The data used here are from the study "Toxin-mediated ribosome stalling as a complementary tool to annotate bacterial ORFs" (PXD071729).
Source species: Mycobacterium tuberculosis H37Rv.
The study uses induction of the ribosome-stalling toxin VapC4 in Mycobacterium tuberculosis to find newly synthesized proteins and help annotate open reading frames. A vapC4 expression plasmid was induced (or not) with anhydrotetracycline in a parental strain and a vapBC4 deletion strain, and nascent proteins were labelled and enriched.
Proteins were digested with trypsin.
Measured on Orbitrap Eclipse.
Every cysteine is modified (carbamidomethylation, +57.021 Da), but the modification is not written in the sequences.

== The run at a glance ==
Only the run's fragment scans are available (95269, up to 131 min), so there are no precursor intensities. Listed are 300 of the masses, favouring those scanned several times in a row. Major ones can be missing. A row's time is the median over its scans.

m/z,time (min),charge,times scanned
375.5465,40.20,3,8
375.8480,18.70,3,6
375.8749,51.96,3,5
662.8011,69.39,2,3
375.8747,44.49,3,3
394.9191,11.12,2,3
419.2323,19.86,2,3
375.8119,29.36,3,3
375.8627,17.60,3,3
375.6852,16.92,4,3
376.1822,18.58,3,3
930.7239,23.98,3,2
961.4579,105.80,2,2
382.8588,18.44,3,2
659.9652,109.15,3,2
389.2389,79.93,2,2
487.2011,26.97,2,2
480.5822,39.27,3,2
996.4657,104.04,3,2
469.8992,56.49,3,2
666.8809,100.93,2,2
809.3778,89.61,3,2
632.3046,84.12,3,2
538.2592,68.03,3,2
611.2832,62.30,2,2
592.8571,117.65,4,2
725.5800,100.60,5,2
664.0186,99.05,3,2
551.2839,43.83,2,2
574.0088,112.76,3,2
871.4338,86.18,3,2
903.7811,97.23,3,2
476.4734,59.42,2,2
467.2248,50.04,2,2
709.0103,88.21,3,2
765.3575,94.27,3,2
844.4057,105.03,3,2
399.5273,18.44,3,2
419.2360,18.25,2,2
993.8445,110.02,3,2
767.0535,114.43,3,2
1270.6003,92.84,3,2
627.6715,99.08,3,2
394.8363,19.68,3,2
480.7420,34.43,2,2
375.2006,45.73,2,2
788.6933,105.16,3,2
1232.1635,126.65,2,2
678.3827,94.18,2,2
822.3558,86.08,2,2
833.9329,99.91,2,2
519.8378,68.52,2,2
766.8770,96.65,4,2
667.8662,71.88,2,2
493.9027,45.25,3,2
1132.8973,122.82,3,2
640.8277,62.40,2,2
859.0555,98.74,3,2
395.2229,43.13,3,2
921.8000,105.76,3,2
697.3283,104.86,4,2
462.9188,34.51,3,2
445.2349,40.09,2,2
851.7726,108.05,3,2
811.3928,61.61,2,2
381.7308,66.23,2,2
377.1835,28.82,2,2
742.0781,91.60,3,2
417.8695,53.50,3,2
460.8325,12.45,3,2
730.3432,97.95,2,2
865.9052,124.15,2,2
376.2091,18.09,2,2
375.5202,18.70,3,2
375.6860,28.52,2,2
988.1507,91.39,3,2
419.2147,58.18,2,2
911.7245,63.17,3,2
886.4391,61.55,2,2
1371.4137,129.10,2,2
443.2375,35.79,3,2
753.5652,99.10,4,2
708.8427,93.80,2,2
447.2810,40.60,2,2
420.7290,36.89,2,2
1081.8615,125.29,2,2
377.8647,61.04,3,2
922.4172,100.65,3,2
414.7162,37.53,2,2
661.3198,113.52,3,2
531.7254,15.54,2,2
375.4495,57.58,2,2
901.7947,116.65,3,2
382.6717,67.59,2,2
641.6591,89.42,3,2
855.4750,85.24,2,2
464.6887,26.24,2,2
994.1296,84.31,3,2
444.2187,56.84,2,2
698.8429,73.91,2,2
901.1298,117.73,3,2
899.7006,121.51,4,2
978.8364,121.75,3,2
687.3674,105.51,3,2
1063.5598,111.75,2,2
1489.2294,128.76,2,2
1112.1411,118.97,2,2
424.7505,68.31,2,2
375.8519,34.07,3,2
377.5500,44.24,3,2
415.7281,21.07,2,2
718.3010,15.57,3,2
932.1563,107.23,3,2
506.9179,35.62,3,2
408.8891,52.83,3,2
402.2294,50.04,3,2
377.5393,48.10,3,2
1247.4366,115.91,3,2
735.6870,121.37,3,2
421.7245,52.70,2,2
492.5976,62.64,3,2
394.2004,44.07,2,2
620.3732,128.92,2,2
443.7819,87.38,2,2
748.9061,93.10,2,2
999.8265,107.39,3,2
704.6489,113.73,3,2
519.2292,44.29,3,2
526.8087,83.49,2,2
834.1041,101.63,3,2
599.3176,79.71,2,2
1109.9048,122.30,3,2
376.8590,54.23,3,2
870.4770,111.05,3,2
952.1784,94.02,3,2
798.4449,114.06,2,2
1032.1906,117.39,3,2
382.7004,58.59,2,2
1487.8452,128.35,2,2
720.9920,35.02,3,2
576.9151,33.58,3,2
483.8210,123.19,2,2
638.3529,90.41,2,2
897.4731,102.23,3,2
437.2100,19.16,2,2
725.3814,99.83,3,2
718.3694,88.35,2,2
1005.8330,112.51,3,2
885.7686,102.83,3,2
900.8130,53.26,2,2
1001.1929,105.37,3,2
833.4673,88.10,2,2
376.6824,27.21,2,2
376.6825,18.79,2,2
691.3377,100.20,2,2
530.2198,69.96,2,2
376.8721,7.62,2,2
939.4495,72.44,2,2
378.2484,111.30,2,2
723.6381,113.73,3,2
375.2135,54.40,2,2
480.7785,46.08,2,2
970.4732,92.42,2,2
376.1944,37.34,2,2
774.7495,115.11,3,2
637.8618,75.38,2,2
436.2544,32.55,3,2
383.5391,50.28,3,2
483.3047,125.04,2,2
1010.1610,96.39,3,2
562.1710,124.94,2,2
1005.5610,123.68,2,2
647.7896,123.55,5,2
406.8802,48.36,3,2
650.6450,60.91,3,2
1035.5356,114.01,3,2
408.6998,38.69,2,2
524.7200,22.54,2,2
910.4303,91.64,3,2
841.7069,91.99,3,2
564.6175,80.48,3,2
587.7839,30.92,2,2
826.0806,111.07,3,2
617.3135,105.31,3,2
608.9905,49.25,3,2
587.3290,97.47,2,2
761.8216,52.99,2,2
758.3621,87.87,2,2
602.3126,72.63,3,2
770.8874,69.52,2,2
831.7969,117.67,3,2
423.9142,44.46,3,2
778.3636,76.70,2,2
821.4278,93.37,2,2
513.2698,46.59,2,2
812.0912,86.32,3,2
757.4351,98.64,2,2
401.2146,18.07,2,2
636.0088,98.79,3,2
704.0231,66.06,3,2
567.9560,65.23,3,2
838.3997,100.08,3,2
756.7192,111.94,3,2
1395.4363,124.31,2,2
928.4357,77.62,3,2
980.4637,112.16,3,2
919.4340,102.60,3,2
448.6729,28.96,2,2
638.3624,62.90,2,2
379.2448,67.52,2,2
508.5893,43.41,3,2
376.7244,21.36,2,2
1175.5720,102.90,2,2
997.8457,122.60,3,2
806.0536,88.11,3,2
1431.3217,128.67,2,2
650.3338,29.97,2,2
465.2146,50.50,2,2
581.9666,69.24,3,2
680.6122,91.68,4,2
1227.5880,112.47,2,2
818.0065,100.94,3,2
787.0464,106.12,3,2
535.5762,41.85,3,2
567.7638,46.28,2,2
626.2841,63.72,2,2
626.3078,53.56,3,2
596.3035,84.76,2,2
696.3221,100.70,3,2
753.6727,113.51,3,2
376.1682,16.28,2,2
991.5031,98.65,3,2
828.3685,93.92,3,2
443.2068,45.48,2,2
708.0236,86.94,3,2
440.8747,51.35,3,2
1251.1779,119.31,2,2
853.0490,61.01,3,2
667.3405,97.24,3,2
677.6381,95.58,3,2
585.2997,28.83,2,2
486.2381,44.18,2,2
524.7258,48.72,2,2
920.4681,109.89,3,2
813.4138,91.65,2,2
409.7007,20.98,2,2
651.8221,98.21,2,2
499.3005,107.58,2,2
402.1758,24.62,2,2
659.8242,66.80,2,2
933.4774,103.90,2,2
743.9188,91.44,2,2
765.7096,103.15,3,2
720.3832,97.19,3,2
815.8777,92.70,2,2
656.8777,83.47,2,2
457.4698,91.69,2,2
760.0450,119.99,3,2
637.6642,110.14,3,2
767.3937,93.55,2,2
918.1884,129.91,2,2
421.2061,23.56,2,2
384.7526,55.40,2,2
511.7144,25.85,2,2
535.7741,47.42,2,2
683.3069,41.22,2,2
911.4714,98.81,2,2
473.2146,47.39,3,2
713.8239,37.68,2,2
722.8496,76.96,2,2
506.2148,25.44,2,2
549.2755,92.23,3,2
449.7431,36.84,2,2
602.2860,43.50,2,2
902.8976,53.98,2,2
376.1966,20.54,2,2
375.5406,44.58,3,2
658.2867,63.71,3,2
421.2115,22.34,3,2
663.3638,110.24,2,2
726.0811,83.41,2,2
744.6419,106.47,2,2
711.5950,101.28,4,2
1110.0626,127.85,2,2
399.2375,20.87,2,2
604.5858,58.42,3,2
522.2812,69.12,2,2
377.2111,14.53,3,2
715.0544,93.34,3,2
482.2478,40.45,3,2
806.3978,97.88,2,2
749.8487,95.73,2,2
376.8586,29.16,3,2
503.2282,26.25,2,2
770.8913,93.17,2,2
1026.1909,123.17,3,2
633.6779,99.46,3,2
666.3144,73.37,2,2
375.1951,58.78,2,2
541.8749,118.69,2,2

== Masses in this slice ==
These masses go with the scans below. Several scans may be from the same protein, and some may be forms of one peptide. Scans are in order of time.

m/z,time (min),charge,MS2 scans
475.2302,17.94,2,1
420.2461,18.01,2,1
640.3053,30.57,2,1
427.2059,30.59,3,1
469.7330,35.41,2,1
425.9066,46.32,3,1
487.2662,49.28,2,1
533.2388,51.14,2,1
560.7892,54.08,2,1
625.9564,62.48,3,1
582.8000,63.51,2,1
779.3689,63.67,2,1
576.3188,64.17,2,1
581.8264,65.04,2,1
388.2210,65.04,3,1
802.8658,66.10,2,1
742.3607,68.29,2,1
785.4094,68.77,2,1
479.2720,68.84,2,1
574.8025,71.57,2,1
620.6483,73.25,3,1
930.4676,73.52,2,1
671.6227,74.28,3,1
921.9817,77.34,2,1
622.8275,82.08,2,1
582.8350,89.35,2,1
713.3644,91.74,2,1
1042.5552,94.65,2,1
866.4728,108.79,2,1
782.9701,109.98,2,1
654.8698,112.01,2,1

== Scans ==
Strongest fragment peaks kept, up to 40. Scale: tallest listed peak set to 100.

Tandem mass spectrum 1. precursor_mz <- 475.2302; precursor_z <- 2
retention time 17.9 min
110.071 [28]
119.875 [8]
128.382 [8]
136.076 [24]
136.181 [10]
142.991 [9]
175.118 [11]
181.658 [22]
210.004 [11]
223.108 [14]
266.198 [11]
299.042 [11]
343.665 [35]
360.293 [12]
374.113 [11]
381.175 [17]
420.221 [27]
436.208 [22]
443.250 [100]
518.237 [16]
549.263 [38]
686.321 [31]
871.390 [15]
ID: none found

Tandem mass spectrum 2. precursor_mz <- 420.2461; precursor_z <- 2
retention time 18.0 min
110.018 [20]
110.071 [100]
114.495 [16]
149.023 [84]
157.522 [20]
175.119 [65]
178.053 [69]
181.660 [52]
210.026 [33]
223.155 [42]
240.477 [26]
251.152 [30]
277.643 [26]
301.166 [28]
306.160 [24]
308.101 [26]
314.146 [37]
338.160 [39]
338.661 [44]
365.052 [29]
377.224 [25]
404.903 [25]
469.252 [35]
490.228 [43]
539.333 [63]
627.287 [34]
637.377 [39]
ID: SGRPAPVR - toss-up
Source protein: ATPase (Rv1444c, O06815), if the peptide is right
Assigned peaks:
| m/z | ion |
|---|---|
| 175.119 | y1 |
| 301.166 | b3 |
| 469.252 | b5 |
| 539.333 | y5 |

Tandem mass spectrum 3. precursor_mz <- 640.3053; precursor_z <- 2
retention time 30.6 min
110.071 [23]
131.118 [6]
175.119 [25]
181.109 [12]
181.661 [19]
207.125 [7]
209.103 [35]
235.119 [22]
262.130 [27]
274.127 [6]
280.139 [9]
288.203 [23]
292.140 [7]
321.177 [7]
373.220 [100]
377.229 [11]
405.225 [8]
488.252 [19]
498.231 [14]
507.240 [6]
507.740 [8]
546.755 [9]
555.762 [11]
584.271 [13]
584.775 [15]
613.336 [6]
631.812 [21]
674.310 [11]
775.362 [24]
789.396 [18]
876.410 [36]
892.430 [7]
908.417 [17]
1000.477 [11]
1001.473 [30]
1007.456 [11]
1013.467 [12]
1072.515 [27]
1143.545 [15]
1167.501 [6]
ID: HAAPDAGEQDLR - very likely
Source protein: Probable macrolide-transport ATP-binding protein ABC transporter (Rv1473, O53164)
Assigned peaks:
| m/z | ion |
|---|---|
| 110.071 | immonium H |
| 175.119 | y1 |
| 181.109 | a2 |
| 209.103 | b2 |
| 262.130 | b3-18 |
| 280.139 | b3 |
| 288.203 | y2 |
| 1000.477 | y9 |
Looks chimeric with: LGPHTTADDPTR, charge 2, m/z 640.82; its peaks: y3 373.220, b4 405.225, y6 674.310, y7 775.362, y8 876.410, b9 908.417, y9 1013.467

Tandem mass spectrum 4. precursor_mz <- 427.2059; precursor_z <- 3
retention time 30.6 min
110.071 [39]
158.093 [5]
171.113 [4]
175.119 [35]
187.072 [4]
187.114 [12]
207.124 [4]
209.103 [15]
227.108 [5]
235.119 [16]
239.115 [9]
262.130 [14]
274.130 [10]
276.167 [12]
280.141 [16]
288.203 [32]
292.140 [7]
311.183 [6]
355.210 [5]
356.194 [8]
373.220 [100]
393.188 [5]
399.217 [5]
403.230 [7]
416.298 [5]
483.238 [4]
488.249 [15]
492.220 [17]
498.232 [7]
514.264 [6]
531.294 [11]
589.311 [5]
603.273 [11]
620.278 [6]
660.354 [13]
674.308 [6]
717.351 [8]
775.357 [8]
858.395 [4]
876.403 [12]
Same neutral mass as scan 3, in a different charge state and at about the same time. Recurring here: that scan's b2, b3, y1 and y2.
ID: HAAPDAGEQDLR - near certain
Source protein: Probable macrolide-transport ATP-binding protein ABC transporter (Rv1473, O53164)
Assigned peaks:
| m/z | ion |
|---|---|
| 110.071 | immonium H |
| 158.093 | y1-17 |
| 175.119 | y1 |
| 187.072 | DA internal |
| 209.103 | b2 |
| 262.130 | b3-18 |
| 280.141 | b3 |
| 288.203 | y2 |
| 403.230 | y3 |
| 492.220 | b5 |
| 514.264 | y4-17 |
| 531.294 | y4 |
| 620.278 | b7 |
| 717.351 | y6 |
Looks chimeric with: LGPHTTADDPTR, charge 3, m/z 427.55; its peaks: b2 171.113, y2 276.167, y3 373.220, y4 488.249, y5 603.273, y6 674.308, y7 775.357, y8 876.403

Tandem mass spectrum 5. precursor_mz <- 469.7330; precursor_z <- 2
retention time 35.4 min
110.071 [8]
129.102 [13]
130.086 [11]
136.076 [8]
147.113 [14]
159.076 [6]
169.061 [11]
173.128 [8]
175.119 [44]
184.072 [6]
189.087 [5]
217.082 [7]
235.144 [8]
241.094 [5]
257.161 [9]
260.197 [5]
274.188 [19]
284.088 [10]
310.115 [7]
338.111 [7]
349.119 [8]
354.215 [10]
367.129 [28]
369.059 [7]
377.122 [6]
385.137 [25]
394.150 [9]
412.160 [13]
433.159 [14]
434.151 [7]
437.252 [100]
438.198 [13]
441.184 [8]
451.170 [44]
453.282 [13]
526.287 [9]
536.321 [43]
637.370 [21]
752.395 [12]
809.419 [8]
ID: EGDTVYVR - near certain
Source protein: Sulfate/thiosulfate import ATP-binding protein CysA (cysA, P9WQM1)
Assigned peaks:
| m/z | ion |
|---|---|
| 136.076 | immonium Y |
| 159.076 | a2 |
| 169.061 | b2-18 |
| 175.119 | y1 |
| 189.087 | DT-28 internal |
| 217.082 | DT internal |
| 257.161 | y2-17 |
| 274.188 | y2 |
| 284.088 | b3-18 |
| 385.137 | b4-18 |
| 437.252 | y3 |
| 536.321 | y4 |
| 637.370 | y5 |
| 752.395 | y6 |
| 809.419 | y7 |

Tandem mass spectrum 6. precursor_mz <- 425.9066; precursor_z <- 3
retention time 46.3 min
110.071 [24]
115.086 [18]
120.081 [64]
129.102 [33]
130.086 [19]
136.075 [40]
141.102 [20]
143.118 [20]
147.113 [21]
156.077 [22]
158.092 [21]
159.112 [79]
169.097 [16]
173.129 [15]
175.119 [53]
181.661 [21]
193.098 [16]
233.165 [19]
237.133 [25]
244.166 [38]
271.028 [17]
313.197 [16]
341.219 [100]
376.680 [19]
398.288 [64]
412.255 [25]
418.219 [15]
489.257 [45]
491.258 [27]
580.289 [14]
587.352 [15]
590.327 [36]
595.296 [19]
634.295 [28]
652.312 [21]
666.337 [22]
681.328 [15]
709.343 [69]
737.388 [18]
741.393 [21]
ID: VHAEAGSLVAPPK - near certain
Source protein: Possible oxidoreductase (Rv2893, I6YEN3)
Assigned peaks:
| m/z | ion |
|---|---|
| 110.071 | immonium H |
| 129.102 | y1-18 |
| 130.086 | y1-17 |
| 147.113 | y1 |
| 237.133 | b2 |
| 244.166 | y2 |
| 341.219 | y3 |
| 412.255 | y4 |
| 634.295 | b7-18 |
| 652.312 | b7 |

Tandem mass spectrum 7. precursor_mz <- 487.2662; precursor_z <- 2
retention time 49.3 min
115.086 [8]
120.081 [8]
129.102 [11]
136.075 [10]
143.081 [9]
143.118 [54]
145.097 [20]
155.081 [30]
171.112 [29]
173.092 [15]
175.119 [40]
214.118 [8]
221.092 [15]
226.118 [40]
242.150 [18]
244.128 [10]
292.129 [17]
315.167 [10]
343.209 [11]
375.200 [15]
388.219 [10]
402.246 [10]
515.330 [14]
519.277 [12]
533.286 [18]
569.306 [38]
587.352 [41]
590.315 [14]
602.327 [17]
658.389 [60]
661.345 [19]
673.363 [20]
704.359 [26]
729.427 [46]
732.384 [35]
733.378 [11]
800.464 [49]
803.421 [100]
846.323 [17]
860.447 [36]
ID: AVAAQNMLR - near certain
Source protein: Probable macrolide-transport ATP-binding protein ABC transporter (Rv1473, O53164)
Assigned peaks:
| m/z | ion |
|---|---|
| 143.118 | a2 |
| 171.112 | b2 |
| 175.119 | y1 |
| 242.150 | b3 |
| 533.286 | y4 |
| 661.345 | y5 |
| 732.384 | y6 |
| 803.421 | y7 |
Looks chimeric with: ATAAAVLAER, charge 2, m/z 486.78; its peaks: b2 173.092, b3 244.128, b4 315.167, y3 375.200, y5 587.352, y6 658.389, y7 729.427, y8 800.464

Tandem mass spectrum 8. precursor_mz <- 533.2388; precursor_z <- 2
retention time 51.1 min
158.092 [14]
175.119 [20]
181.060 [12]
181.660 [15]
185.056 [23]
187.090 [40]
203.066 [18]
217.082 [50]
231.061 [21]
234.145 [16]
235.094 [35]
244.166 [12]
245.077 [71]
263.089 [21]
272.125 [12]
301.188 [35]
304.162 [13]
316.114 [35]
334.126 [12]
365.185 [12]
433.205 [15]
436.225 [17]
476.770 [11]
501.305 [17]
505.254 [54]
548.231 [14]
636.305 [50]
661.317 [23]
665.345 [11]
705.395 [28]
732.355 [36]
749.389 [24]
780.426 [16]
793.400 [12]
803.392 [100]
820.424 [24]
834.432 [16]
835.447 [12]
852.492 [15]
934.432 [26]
ID: MMAALDEER - near certain
Source protein: Probable macrolide-transport ATP-binding protein ABC transporter (Rv1473, O53164)
Assigned peaks:
| m/z | ion |
|---|---|
| 158.092 | y1-17 |
| 175.119 | y1 |
| 235.094 | a2 |
| 245.077 | b2-18 |
| 263.089 | b2 |
| 304.162 | y2 |
| 316.114 | b3-18 |
| 334.126 | b3 |
| 433.205 | y3 |
| 548.231 | y4 |
| 661.317 | y5 |
| 732.355 | y6 |
| 803.392 | y7 |
| 934.432 | y8 |
Looks chimeric with: DDEGFTVGPK, charge 2, m/z 532.75; its peaks: b2 231.061, y2 244.166, y3 301.188, y5 501.305, y7 705.395, y8 834.432

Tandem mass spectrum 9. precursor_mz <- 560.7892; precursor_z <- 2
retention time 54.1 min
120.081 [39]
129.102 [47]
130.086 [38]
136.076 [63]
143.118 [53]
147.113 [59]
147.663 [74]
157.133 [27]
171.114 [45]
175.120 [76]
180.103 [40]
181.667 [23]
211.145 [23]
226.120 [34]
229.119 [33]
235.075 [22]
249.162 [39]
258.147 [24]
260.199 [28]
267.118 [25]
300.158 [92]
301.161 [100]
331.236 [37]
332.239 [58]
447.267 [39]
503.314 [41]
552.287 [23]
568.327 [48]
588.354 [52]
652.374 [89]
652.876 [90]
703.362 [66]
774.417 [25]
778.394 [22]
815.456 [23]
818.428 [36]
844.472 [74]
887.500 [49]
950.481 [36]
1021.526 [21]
ID: VAATGW(diox)QVTR - long shot
Source protein: Uncharacterized protein Rv0647c (Rv0647c, P9WQI1), if the peptide is right
Assigned peaks:
| m/z | ion |
|---|---|
| 143.118 | a2 |
| 171.114 | b2 |
| 175.120 | y1 |
| 552.287 | parent-17^2 |
| 703.362 | y5-18 |
| 778.394 | y6 |
| 950.481 | y8 |
| 1021.526 | y9 |

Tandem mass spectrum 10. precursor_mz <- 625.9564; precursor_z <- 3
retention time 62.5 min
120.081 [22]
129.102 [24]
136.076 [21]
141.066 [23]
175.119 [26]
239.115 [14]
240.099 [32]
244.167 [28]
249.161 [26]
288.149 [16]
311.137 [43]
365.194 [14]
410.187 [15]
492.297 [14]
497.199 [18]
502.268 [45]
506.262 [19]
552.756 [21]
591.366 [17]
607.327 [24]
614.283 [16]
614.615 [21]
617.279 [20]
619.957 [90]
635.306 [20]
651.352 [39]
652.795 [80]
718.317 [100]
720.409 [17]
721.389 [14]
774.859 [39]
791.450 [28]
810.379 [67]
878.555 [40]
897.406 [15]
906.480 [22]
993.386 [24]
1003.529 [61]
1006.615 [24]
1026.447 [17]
ID: QQALMAEVADEDERDR - near certain
Source protein: Probable macrolide-transport ATP-binding protein ABC transporter (Rv1473, O53164)
Assigned peaks:
| m/z | ion |
|---|---|
| 175.119 | y1 |
| 239.115 | b2-18 |
| 240.099 | b2-17 |
| 288.149 | y4^2 |
| 311.137 | b3-17 |
| 410.187 | y6^2 |
| 552.756 | y9^2 |
| 617.279 | y10^2 |
| 619.957 | parent-18^3 |
| 652.795 | y11^2 |
| 718.317 | y12^2 |
| 774.859 | y13^2 |
| 810.379 | y14^2 |

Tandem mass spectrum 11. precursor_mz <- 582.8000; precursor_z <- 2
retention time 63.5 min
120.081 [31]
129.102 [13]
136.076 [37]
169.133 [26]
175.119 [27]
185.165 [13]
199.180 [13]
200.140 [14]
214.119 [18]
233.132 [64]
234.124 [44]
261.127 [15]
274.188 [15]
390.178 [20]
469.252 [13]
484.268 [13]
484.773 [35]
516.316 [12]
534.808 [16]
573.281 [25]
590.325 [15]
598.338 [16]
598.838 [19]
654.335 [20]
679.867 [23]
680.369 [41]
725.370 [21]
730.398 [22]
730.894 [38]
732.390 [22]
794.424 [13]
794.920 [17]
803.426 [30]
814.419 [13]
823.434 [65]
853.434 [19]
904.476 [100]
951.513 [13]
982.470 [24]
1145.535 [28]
ID: M(ox)ITATDLEVR - near certain
Source protein: Probable macrolide-transport ATP-binding protein ABC transporter (Rv1473, O53164)
Assigned peaks:
| m/z | ion |
|---|---|
| 175.119 | y1 |
| 233.132 | a2 |
| 261.127 | b2 |
| 274.188 | y2 |
| 516.316 | y4 |
| 732.390 | y6 |
| 803.426 | y7 |
| 904.476 | y8 |
Looks chimeric with: NFQVIYEQANAHGQK, charge 3, m/z 582.96; its peaks: b3 390.178, y4 469.252, y6 654.335, y7 725.370, y8 853.434, y9 982.470, y10 1145.535

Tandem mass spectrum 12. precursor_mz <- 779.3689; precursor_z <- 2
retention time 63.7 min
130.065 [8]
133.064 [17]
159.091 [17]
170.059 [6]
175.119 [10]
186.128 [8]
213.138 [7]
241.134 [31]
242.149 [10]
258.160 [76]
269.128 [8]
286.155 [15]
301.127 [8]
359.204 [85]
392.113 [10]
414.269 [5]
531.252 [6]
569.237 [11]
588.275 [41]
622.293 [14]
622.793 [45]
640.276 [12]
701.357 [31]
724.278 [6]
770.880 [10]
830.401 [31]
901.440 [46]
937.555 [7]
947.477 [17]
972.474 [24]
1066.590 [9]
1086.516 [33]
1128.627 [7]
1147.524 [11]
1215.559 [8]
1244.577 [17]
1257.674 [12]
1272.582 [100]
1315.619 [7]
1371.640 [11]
ID: WVGENAAELGGDPSR - near certain
Source protein: Carboxylesterase NlhH (nlhH, P9WK87)
Assigned peaks:
| m/z | ion |
|---|---|
| 159.091 | immonium W |
| 175.119 | y1 |
| 258.160 | a2 |
| 286.155 | b2 |
| 359.204 | y3 |
| 531.252 | y5 |
| 569.237 | b5-17 |
| 588.275 | y6 |
| 640.276 | b6-17 |
| 701.357 | y7 |
| 830.401 | y8 |
| 901.440 | y9 |
| 972.474 | y10 |
| 1086.516 | y11 |
| 1215.559 | y12 |
| 1272.582 | y13 |
| 1371.640 | y14 |

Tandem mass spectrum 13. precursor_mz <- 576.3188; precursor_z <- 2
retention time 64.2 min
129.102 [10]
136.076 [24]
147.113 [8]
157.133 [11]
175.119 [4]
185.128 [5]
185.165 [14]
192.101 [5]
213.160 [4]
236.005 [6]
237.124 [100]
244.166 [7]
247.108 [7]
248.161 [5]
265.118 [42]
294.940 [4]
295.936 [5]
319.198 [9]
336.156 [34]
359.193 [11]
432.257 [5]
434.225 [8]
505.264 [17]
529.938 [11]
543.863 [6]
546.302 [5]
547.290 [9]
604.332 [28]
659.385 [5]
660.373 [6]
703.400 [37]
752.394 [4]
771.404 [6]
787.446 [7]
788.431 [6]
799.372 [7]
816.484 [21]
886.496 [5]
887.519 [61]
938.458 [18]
ID: TYAIVVADATK - near certain
Source protein: Sulfate/thiosulfate import ATP-binding protein CysA (cysA, P9WQM1)
Assigned peaks:
| m/z | ion |
|---|---|
| 129.102 | y1-18 |
| 136.076 | immonium Y |
| 147.113 | y1 |
| 157.133 | AI-28 internal |
| 185.128 | AI internal |
| 185.165 | IV-28 internal |
| 213.160 | IV internal |
| 237.124 | a2 |
| 247.108 | b2-18 |
| 248.161 | y2 |
| 265.118 | b2 |
| 319.198 | y3 |
| 336.156 | b3 |
| 434.225 | y4 |
| 505.264 | y5 |
| 604.332 | y6 |
| 703.400 | y7 |
| 816.484 | y8 |
| 887.519 | y9 |

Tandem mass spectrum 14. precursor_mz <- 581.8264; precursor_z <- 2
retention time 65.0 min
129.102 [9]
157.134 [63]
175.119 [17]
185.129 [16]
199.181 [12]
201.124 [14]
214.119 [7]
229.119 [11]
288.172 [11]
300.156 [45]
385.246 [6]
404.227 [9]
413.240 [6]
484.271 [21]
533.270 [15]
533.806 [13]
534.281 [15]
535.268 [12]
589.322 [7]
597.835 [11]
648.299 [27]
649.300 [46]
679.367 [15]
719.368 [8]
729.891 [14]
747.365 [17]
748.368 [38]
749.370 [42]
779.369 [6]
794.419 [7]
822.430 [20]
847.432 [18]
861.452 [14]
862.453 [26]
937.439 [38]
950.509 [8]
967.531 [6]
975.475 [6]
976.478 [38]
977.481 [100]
ID: KAGFDGVELVK - toss-up; alternatively RGRVELGGYR - long shot
The evidence is split between these peptides.
Source protein: Uncharacterized protein Rv0647c (Rv0647c, P9WQI1), if the peptide is right
Assigned peaks (top candidate):
| m/z | ion |
|---|---|
| 129.102 | y1-18 |
| 404.227 | b4 |
Looks chimeric with: AIDLVDEAASR, charge 2, m/z 580.30; its peaks: y1 175.119, b2 185.129, b3 300.156, b4 413.240, y5 533.270, y6 648.299, y7 747.365, y9 975.475

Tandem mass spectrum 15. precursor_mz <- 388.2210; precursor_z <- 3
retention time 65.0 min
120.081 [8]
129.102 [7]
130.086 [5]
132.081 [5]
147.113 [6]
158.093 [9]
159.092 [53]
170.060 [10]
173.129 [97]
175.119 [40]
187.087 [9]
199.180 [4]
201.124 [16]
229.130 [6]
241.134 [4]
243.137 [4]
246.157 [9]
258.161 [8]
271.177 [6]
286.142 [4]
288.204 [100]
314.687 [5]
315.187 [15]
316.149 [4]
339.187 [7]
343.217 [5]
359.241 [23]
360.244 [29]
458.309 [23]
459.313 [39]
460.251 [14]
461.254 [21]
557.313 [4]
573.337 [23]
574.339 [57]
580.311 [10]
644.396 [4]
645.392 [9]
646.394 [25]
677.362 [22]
ID: KAGFDGVELVK - toss-up; alternatively RGSSPRYLAR - long shot
The evidence is split between these peptides.
Source protein: Uncharacterized protein Rv0647c (Rv0647c, P9WQI1), if the peptide is right
Assigned peaks (top candidate):
| m/z | ion |
|---|---|
| 120.081 | b3-18^2 |
| 129.102 | y1-18 |
| 130.086 | y1-17 |
| 147.113 | y1 |
| 644.396 | y6 |

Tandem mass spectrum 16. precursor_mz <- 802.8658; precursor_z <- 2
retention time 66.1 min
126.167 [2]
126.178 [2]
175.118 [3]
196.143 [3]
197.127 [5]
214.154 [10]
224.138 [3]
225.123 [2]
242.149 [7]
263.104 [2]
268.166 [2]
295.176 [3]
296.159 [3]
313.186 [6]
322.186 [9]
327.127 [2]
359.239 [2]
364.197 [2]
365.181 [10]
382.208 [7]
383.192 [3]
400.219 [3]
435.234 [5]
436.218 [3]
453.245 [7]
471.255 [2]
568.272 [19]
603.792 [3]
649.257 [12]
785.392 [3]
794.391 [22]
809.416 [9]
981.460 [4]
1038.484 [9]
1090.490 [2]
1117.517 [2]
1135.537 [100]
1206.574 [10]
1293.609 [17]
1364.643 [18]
ID: QQALMAEVADEDER - toss-up
Source protein: Probable macrolide-transport ATP-binding protein ABC transporter (Rv1473, O53164), if the peptide is right
Assigned peaks:
| m/z | ion |
|---|---|
| 175.118 | y1 |
Looks chimeric with: QLASAPGGDSYAEALR, charge 2, m/z 803.40; its peaks: b2 242.149, b3 313.186, y3 359.239, b4 400.219, b5 471.255, y7 809.416, y9 981.460, y10 1038.484, y11 1135.537, y12 1206.574, y13 1293.609, y14 1364.643

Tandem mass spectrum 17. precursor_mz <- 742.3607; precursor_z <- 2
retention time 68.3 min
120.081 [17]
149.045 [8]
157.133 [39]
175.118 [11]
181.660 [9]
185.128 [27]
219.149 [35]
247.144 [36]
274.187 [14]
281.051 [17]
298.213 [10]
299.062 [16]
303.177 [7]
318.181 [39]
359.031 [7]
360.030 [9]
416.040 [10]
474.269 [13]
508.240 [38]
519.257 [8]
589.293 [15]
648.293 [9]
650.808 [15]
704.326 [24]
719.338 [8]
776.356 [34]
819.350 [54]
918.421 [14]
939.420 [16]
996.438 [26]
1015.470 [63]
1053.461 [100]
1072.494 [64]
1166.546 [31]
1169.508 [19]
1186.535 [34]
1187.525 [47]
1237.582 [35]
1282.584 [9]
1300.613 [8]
ID: FVALGGYGAESEAGR - near certain
Source protein: Probable macrolide-transport ATP-binding protein ABC transporter (Rv1473, O53164)
Assigned peaks:
| m/z | ion |
|---|---|
| 120.081 | immonium F |
| 175.118 | y1 |
| 219.149 | a2 |
| 247.144 | b2 |
| 303.177 | y3 |
| 318.181 | b3 |
| 519.257 | y5 |
| 648.293 | y6 |
| 719.338 | y7 |
| 776.356 | y8 |
| 939.420 | y9 |
| 996.438 | y10 |
| 1053.461 | y11 |
| 1166.546 | y12 |
| 1237.582 | y13 |
Looks chimeric with: ALLNGPVDDDAEVR, charge 2, m/z 742.37; its peaks: b2 185.128, y2 274.187, b3 298.213, y4 474.269, y5 589.293, y6 704.326, y7 819.350, y8 918.421, y9 1015.470, y10 1072.494, y11 1186.535

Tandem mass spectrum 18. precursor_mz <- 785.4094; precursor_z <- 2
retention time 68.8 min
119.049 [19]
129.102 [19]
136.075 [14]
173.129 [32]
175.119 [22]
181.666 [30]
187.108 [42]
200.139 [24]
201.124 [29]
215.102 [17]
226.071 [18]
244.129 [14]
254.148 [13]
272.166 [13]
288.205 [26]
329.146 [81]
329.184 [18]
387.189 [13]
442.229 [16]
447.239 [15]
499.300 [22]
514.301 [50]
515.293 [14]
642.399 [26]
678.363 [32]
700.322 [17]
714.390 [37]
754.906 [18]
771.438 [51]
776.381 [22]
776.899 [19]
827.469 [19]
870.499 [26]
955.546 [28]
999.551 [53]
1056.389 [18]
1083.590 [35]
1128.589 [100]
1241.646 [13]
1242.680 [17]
ID: DVNIEEVEKPELR - near certain
Source protein: Uncharacterized protein Rv2901c (Rv2901c, P9WL27)
Assigned peaks:
| m/z | ion |
|---|---|
| 175.119 | y1 |
| 187.108 | a2 |
| 215.102 | b2 |
| 288.205 | y2 |
| 329.146 | b3 |
| 442.229 | b4 |
| 514.301 | y4 |
| 642.399 | y5 |
| 678.363 | y11^2 |
| 700.322 | b6 |
| 771.438 | y6 |
| 776.899 | parent-17^2 |
| 870.499 | y7 |
| 999.551 | y8 |
| 1128.589 | y9 |

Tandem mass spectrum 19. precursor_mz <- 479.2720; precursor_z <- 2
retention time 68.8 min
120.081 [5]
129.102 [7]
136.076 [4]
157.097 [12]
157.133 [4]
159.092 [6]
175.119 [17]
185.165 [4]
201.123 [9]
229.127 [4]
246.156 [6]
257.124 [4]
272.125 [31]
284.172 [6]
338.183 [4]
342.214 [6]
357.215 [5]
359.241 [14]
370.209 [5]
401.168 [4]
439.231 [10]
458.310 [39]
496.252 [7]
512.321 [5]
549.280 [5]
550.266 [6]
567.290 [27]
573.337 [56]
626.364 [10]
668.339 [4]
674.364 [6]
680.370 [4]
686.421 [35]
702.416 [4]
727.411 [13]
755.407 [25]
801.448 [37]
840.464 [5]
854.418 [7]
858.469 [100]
ID: VGDLDVLAR - near certain
Source protein: Probable macrolide-transport ATP-binding protein ABC transporter (Rv1473, O53164)
Assigned peaks:
| m/z | ion |
|---|---|
| 129.102 | a2 |
| 157.097 | b2 |
| 175.119 | y1 |
| 229.127 | y2-17 |
| 246.156 | y2 |
| 272.125 | b3 |
| 342.214 | y3-17 |
| 359.241 | y3 |
| 401.168 | GDLD internal |
| 458.310 | y4 |
| 573.337 | y5 |
| 686.421 | y6 |
| 801.448 | y7 |
| 840.464 | y8-18 |
| 858.469 | y8 |

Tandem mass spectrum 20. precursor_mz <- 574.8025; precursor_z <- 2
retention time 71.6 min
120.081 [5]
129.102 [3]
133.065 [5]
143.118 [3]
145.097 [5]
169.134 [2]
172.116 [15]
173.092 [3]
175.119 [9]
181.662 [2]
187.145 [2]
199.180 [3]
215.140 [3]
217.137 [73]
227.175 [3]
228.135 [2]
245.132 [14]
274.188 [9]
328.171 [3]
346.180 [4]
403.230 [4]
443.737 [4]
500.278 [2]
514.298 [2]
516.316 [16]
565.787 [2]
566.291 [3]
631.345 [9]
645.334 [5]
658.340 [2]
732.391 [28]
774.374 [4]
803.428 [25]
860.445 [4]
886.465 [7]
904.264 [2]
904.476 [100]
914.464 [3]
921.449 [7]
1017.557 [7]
Relative to scan 11, the neutral mass is about 15.99 Da lighter. The peaks in common include scan 11's y1, y2, y4, y6, y7 and y8. Shifted by that mass: scan 11's b2 to 245.132.
ID: MITATDLEVR - near certain
Source protein: Probable macrolide-transport ATP-binding protein ABC transporter (Rv1473, O53164)
Assigned peaks:
| m/z | ion |
|---|---|
| 145.097 | TA-28 internal |
| 173.092 | TA internal |
| 175.119 | y1 |
| 187.145 | IT-28 internal |
| 215.140 | IT internal |
| 217.137 | a2 |
| 245.132 | b2 |
| 274.188 | y2 |
| 328.171 | b3-18 |
| 346.180 | b3 |
| 403.230 | y3 |
| 443.737 | y8-18^2 |
| 500.278 | y9-18^2 |
| 516.316 | y4 |
| 566.291 | parent-17^2 |
| 631.345 | y5 |
| 732.391 | y6 |
| 803.428 | y7 |
| 886.465 | y8-18 |
| 904.476 | y8 |
| 1017.557 | y9 |

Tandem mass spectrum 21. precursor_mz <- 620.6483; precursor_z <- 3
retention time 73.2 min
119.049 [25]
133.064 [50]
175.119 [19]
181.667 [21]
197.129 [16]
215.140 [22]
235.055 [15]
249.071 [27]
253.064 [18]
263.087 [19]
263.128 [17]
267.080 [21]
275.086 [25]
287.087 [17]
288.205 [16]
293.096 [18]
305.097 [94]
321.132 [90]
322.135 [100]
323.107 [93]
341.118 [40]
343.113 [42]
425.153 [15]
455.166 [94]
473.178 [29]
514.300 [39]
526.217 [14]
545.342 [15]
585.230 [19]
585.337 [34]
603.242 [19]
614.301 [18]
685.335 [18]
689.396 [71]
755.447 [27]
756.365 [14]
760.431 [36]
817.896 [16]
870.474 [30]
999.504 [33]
ID: TPNMAVAAADGTAGSTGVLR - very likely
Source protein: Sulfate/thiosulfate import ATP-binding protein CysA (cysA, P9WQM1)
Assigned peaks:
| m/z | ion |
|---|---|
| 175.119 | y1 |
| 288.205 | y2 |
| 545.342 | y5 |
| 614.301 | b6 |
| 685.335 | b7 |
| 689.396 | y7 |
| 756.365 | b8 |
| 760.431 | y8 |
Looks chimeric with: ELEDGLAPELR, charge 2, m/z 621.32; its peaks: y4 514.300, y5 585.337, y7 755.447, y8 870.474

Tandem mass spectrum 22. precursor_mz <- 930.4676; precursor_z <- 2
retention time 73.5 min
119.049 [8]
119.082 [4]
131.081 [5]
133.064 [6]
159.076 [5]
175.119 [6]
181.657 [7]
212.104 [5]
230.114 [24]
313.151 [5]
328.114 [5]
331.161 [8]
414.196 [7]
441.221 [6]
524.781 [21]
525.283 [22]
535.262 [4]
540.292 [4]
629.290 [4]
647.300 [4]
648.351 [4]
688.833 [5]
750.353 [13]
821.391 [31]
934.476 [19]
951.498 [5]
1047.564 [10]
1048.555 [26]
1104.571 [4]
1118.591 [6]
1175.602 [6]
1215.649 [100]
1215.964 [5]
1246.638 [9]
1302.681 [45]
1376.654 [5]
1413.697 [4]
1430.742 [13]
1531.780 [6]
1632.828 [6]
ID: TPNMAVAAADGTAGSTGVLR - very likely
Source protein: Sulfate/thiosulfate import ATP-binding protein CysA (cysA, P9WQM1)
Assigned peaks:
| m/z | ion |
|---|---|
| 175.119 | y1 |
| 313.151 | b3 |
| 1104.571 | y12 |
| 1175.602 | y13 |
| 1246.638 | y14 |
Looks chimeric with: SASGDDNDAALEGPLPDDPPNTVVHER, charge 3, m/z 930.09; its peaks: b2 159.076, y3 441.221, y4 540.292, y8 951.498, y9 1048.555

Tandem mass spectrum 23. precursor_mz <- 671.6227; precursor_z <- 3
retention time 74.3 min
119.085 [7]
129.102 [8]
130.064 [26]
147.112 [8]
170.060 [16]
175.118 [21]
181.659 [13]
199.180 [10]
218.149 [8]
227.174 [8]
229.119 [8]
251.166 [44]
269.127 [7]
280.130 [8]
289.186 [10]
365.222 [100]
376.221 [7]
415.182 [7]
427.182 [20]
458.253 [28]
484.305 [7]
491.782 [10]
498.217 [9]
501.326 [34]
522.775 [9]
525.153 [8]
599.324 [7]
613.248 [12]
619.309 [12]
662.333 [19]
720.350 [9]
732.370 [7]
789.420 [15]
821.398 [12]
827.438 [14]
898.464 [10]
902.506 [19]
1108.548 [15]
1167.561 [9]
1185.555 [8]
ID: no confident match

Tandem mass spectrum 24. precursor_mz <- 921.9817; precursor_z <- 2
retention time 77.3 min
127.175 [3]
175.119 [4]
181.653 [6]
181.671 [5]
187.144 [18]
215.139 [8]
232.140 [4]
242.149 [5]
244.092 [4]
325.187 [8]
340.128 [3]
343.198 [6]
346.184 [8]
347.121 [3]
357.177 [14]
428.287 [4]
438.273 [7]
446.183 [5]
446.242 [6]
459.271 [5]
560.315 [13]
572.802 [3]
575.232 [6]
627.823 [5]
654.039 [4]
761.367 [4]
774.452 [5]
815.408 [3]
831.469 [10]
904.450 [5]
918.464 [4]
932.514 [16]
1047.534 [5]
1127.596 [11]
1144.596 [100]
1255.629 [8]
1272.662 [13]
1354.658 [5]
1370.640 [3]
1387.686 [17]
ID: TIAGLDQPDTGTITINGR - near certain
Source protein: Sulfate/thiosulfate import ATP-binding protein CysA (cysA, P9WQM1)
Assigned peaks:
| m/z | ion |
|---|---|
| 175.119 | y1 |
| 187.144 | a2 |
| 215.139 | b2 |
| 232.140 | y2 |
| 242.149 | IAG internal |
| 244.092 | DQ internal |
| 325.187 | b4-18 |
| 343.198 | b4 |
| 346.184 | y3 |
| 357.177 | LDQ internal |
| 438.273 | b5-18 |
| 459.271 | y4 |
| 560.315 | y5 |
| 572.802 | y11^2 |
| 627.823 | y12-18^2 |
| 774.452 | y7 |
| 831.469 | y8 |
| 932.514 | y9 |
| 1047.534 | y10 |
| 1144.596 | y11 |
| 1255.629 | y12-17 |
| 1272.662 | y12 |
| 1387.686 | y13 |

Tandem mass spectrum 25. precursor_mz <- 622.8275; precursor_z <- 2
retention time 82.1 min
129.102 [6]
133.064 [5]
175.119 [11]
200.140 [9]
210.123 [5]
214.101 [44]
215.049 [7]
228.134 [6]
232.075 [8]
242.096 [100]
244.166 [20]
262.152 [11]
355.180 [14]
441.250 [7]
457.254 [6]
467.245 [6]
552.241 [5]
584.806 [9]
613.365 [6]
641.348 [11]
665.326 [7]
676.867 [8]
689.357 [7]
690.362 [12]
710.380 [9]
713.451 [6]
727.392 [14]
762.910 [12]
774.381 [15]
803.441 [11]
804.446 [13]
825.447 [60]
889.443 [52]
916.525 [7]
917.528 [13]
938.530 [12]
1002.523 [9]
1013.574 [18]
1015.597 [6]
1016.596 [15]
ID: ACGGWTVGVIPK - very likely
Source protein: Cytokinin riboside 5'-monophosphate phosphoribohydrolase (log, O05306)
Assigned peaks:
| m/z | ion |
|---|---|
| 129.102 | y1-18 |
| 232.075 | b2 |
| 244.166 | y2 |
| 713.451 | y7 |
| 938.530 | y9-18 |
| 1013.574 | y10 |

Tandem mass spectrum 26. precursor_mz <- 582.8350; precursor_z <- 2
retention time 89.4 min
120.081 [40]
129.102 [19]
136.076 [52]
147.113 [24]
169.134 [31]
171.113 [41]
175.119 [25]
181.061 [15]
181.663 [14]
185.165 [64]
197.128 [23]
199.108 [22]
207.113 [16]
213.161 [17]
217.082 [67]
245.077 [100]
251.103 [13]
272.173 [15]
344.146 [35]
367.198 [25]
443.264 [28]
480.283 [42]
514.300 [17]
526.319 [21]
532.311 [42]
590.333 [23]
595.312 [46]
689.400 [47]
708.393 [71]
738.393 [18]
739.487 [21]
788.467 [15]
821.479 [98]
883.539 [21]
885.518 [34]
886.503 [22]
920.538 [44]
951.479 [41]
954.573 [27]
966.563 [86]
ID: TPPELLPELR - very likely
Source protein: Carboxylesterase NlhH (nlhH, P9WK87)
Assigned peaks:
| m/z | ion |
|---|---|
| 171.113 | a2 |
| 175.119 | y1 |
| 199.108 | b2 |
| 514.300 | y4 |
| 532.311 | y9^2 |
| 966.563 | y8 |
Looks chimeric with: YDPVVWLGSK, charge 2, m/z 582.31; its peaks: y1 147.113, y5 590.333, y6 689.400, y7 788.467, y8 885.518

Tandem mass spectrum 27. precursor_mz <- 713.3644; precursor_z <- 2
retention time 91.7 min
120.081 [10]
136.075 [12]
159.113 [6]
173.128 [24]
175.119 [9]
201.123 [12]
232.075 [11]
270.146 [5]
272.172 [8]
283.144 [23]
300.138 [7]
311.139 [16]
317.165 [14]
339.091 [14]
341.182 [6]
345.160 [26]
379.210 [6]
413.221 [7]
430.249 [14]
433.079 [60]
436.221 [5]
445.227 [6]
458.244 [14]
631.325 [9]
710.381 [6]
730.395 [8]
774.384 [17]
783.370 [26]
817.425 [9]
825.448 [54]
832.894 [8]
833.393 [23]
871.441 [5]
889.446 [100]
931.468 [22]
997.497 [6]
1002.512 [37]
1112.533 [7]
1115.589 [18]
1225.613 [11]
ID: FYLANSVEMVPR - near certain
Source protein: Uncharacterized protein Rv2901c (Rv2901c, P9WL27)
Assigned peaks:
| m/z | ion |
|---|---|
| 120.081 | immonium F |
| 136.075 | immonium Y |
| 175.119 | y1 |
| 272.172 | y2 |
| 283.144 | a2 |
| 311.139 | b2 |
| 631.325 | y5 |
| 730.395 | y6 |
| 817.425 | y7 |
| 931.468 | y8 |
| 1002.512 | y9 |
| 1115.589 | y10 |

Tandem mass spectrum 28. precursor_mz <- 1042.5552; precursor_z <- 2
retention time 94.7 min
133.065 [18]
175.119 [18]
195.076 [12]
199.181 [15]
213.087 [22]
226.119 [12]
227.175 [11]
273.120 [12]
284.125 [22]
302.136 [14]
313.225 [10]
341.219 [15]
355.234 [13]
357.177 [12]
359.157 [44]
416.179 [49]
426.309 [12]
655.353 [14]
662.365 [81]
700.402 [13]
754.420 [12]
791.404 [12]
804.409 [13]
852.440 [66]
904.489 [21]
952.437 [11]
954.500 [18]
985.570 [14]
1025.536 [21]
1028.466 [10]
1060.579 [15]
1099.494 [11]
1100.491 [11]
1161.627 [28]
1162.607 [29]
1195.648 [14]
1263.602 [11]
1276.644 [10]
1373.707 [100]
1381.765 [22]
ID: LLAGVEQPDTGVLEPGYGLR - near certain
Source protein: Probable macrolide-transport ATP-binding protein ABC transporter (Rv1473, O53164)
Assigned peaks:
| m/z | ion |
|---|---|
| 175.119 | y1 |
| 199.181 | a2 |
| 213.087 | PD internal |
| 226.119 | QP internal |
| 227.175 | b2 |
| 284.125 | EPG internal |
| 341.219 | LAGV internal |
| 355.234 | b4 |
| 357.177 | VEQ internal |
| 662.365 | y6 |
| 791.404 | y7 |
| 904.489 | y8 |
| 1060.579 | y10 |
| 1161.627 | y11 |
| 1162.607 | b12-18 |
| 1276.644 | y12 |
| 1373.707 | y13 |

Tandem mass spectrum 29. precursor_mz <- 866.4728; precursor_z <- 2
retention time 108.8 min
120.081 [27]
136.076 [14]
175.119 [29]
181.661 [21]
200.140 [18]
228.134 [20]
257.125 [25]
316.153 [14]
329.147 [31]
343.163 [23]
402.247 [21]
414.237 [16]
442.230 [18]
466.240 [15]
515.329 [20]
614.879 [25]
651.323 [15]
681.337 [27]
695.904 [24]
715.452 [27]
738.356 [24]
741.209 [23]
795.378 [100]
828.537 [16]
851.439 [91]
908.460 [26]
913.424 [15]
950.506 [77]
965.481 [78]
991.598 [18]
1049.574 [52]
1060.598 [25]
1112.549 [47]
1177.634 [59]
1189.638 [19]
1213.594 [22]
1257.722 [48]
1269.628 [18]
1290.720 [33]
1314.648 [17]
ID: VDNLLQVVGLSGFQSR - near certain
Source protein: Sulfate/thiosulfate import ATP-binding protein CysA (cysA, P9WQM1)
Assigned peaks:
| m/z | ion |
|---|---|
| 120.081 | immonium F |
| 175.119 | y1 |
| 329.147 | b3 |
| 343.163 | DNL internal |
| 414.237 | a4 |
| 442.230 | b4 |
| 681.337 | y6 |
| 851.439 | y8 |
| 950.506 | y9 |
| 1049.574 | y10 |
| 1177.634 | y11 |
| 1290.720 | y12 |

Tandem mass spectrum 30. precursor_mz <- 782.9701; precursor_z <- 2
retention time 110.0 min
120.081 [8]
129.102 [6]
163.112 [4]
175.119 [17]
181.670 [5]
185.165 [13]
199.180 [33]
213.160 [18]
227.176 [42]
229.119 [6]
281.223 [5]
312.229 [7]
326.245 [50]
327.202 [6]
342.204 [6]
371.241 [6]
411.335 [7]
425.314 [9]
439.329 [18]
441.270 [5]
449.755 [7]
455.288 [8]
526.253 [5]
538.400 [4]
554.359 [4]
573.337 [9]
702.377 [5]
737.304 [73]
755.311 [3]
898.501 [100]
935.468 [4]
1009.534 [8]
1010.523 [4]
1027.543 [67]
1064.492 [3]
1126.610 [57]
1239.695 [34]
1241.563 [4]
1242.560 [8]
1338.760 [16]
ID: LIVLVEPVEAIVDR - near certain
Source protein: ATPase (Rv1444c, O06815)
Assigned peaks:
| m/z | ion |
|---|---|
| 175.119 | y1 |
| 185.165 | IV-28 internal |
| 199.180 | a2 |
| 213.160 | IV internal |
| 227.176 | b2 |
| 229.119 | VE internal |
| 312.229 | VLV internal |
| 326.245 | b3 |
| 342.204 | LVE internal |
| 411.335 | a4 |
| 425.314 | IVLV internal |
| 439.329 | b4 |
| 441.270 | VLVE internal |
| 449.755 | y8^2 |
| 538.400 | b5 |
| 573.337 | y5 |
| 702.377 | y6 |
| 898.501 | y8 |
| 1009.534 | y9-18 |
| 1010.523 | y9-17 |
| 1027.543 | y9 |
| 1126.610 | y10 |
| 1239.695 | y11 |
| 1338.760 | y12 |

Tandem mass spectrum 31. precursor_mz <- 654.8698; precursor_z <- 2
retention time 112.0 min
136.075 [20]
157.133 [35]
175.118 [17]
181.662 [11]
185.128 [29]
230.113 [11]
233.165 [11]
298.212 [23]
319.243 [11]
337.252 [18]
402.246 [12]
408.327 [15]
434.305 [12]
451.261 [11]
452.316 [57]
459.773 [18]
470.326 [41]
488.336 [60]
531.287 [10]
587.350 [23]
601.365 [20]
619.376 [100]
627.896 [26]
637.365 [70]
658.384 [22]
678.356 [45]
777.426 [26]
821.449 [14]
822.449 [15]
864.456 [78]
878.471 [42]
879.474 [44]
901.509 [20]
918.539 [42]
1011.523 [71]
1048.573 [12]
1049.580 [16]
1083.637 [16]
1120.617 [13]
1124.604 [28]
ID: ALLFSVFEGGLR - near certain
Source protein: Uncharacterized protein Rv0647c (Rv0647c, P9WQI1)
Assigned peaks:
| m/z | ion |
|---|---|
| 157.133 | a2 |
| 175.118 | y1 |
| 185.128 | b2 |
| 298.212 | b3 |
| 402.246 | y4 |
| 531.287 | y5 |
| 678.356 | y6 |
| 777.426 | y7 |
| 864.456 | y8 |
| 1011.523 | y9 |
| 1124.604 | y10 |
Looks chimeric with: TGAVALGSAIAGIGYAALVER, charge 3, m/z 654.03; its peaks: b3 230.113, y5 587.350, y6 658.384, y7 821.449, y8 878.471, y10 1048.573

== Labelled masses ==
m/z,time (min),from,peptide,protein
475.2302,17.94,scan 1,unlabelled,-
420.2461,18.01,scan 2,SGRPAPVR (only a guess),"ATPase (O06815), if the peptide is right"
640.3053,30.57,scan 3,HAAPDAGEQDLR,Probable macrolide-transport ATP-binding protein ABC transporter (O53164)
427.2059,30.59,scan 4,HAAPDAGEQDLR,Probable macrolide-transport ATP-binding protein ABC transporter (O53164)
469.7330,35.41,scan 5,EGDTVYVR,cysA
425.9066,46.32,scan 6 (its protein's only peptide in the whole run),VHAEAGSLVAPPK,Possible oxidoreductase (I6YEN3) (rests on one peptide)
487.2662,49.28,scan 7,AVAAQNMLR,Probable macrolide-transport ATP-binding protein ABC transporter (O53164)
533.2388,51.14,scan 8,MMAALDEER,Probable macrolide-transport ATP-binding protein ABC transporter (O53164)
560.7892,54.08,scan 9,VAATGW(diox)QVTR (only a guess),"Rv0647c, if the peptide is right"
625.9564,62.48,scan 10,QQALMAEVADEDERDR,Probable macrolide-transport ATP-binding protein ABC transporter (O53164)
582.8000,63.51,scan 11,M(ox)ITATDLEVR,Probable macrolide-transport ATP-binding protein ABC transporter (O53164)
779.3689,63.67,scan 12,WVGENAAELGGDPSR,nlhH
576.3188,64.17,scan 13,TYAIVVADATK,cysA
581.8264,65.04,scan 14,KAGFDGVELVK (uncertain),"Rv0647c, if the peptide is right"
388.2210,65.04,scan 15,KAGFDGVELVK (uncertain),"Rv0647c, if the peptide is right"
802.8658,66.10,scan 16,QQALMAEVADEDER (uncertain),"Probable macrolide-transport ATP-binding protein ABC transporter (O53164), if the peptide is right"
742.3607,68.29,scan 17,FVALGGYGAESEAGR,Probable macrolide-transport ATP-binding protein ABC transporter (O53164)
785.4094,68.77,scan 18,DVNIEEVEKPELR,Rv2901c
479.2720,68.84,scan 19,VGDLDVLAR,Probable macrolide-transport ATP-binding protein ABC transporter (O53164)
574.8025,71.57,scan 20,MITATDLEVR,Probable macrolide-transport ATP-binding protein ABC transporter (O53164)
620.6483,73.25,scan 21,TPNMAVAAADGTAGSTGVLR,cysA
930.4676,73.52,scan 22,TPNMAVAAADGTAGSTGVLR,cysA
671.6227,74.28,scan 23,unlabelled,-
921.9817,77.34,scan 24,TIAGLDQPDTGTITINGR,cysA
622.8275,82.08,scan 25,ACGGWTVGVIPK,log
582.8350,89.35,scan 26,TPPELLPELR,nlhH
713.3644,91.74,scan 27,FYLANSVEMVPR,Rv2901c
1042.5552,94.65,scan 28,LLAGVEQPDTGVLEPGYGLR,Probable macrolide-transport ATP-binding protein ABC transporter (O53164)
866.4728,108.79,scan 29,VDNLLQVVGLSGFQSR,cysA
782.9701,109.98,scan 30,LIVLVEPVEAIVDR,ATPase (O06815)
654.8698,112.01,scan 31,ALLFSVFEGGLR,Rv0647c

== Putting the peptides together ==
- Scans 3, 4, 7, 8, 10, 11, 17, 19, 20 and 28: 8 peptides of Probable macrolide-transport ATP-binding protein ABC transporter (Rv1473, O53164). These scans cover residues 1-10, 75-83, 102-117, 129-143, 294-302, 307-315, 380-399 and 422-433 of its 542 residues. Scan 16 may belong here too.
- Scans 5, 13, 21, 22, 24 and 29: 5 peptides of Sulfate/thiosulfate import ATP-binding protein CysA (cysA, P9WQM1). These scans cover residues 2-12, 49-66, 115-130, 256-275 and 317-324 of its 351 residues.
- Scans 12 and 26: 2 peptides of Carboxylesterase NlhH (nlhH, P9WK87). These scans cover residues 44-53 and 141-155 of its 319 residues.
- Scans 18 and 27: 2 peptides of Uncharacterized protein Rv2901c (Rv2901c, P9WL27). These scans cover residues 38-49 and 86-98 of its 101 residues.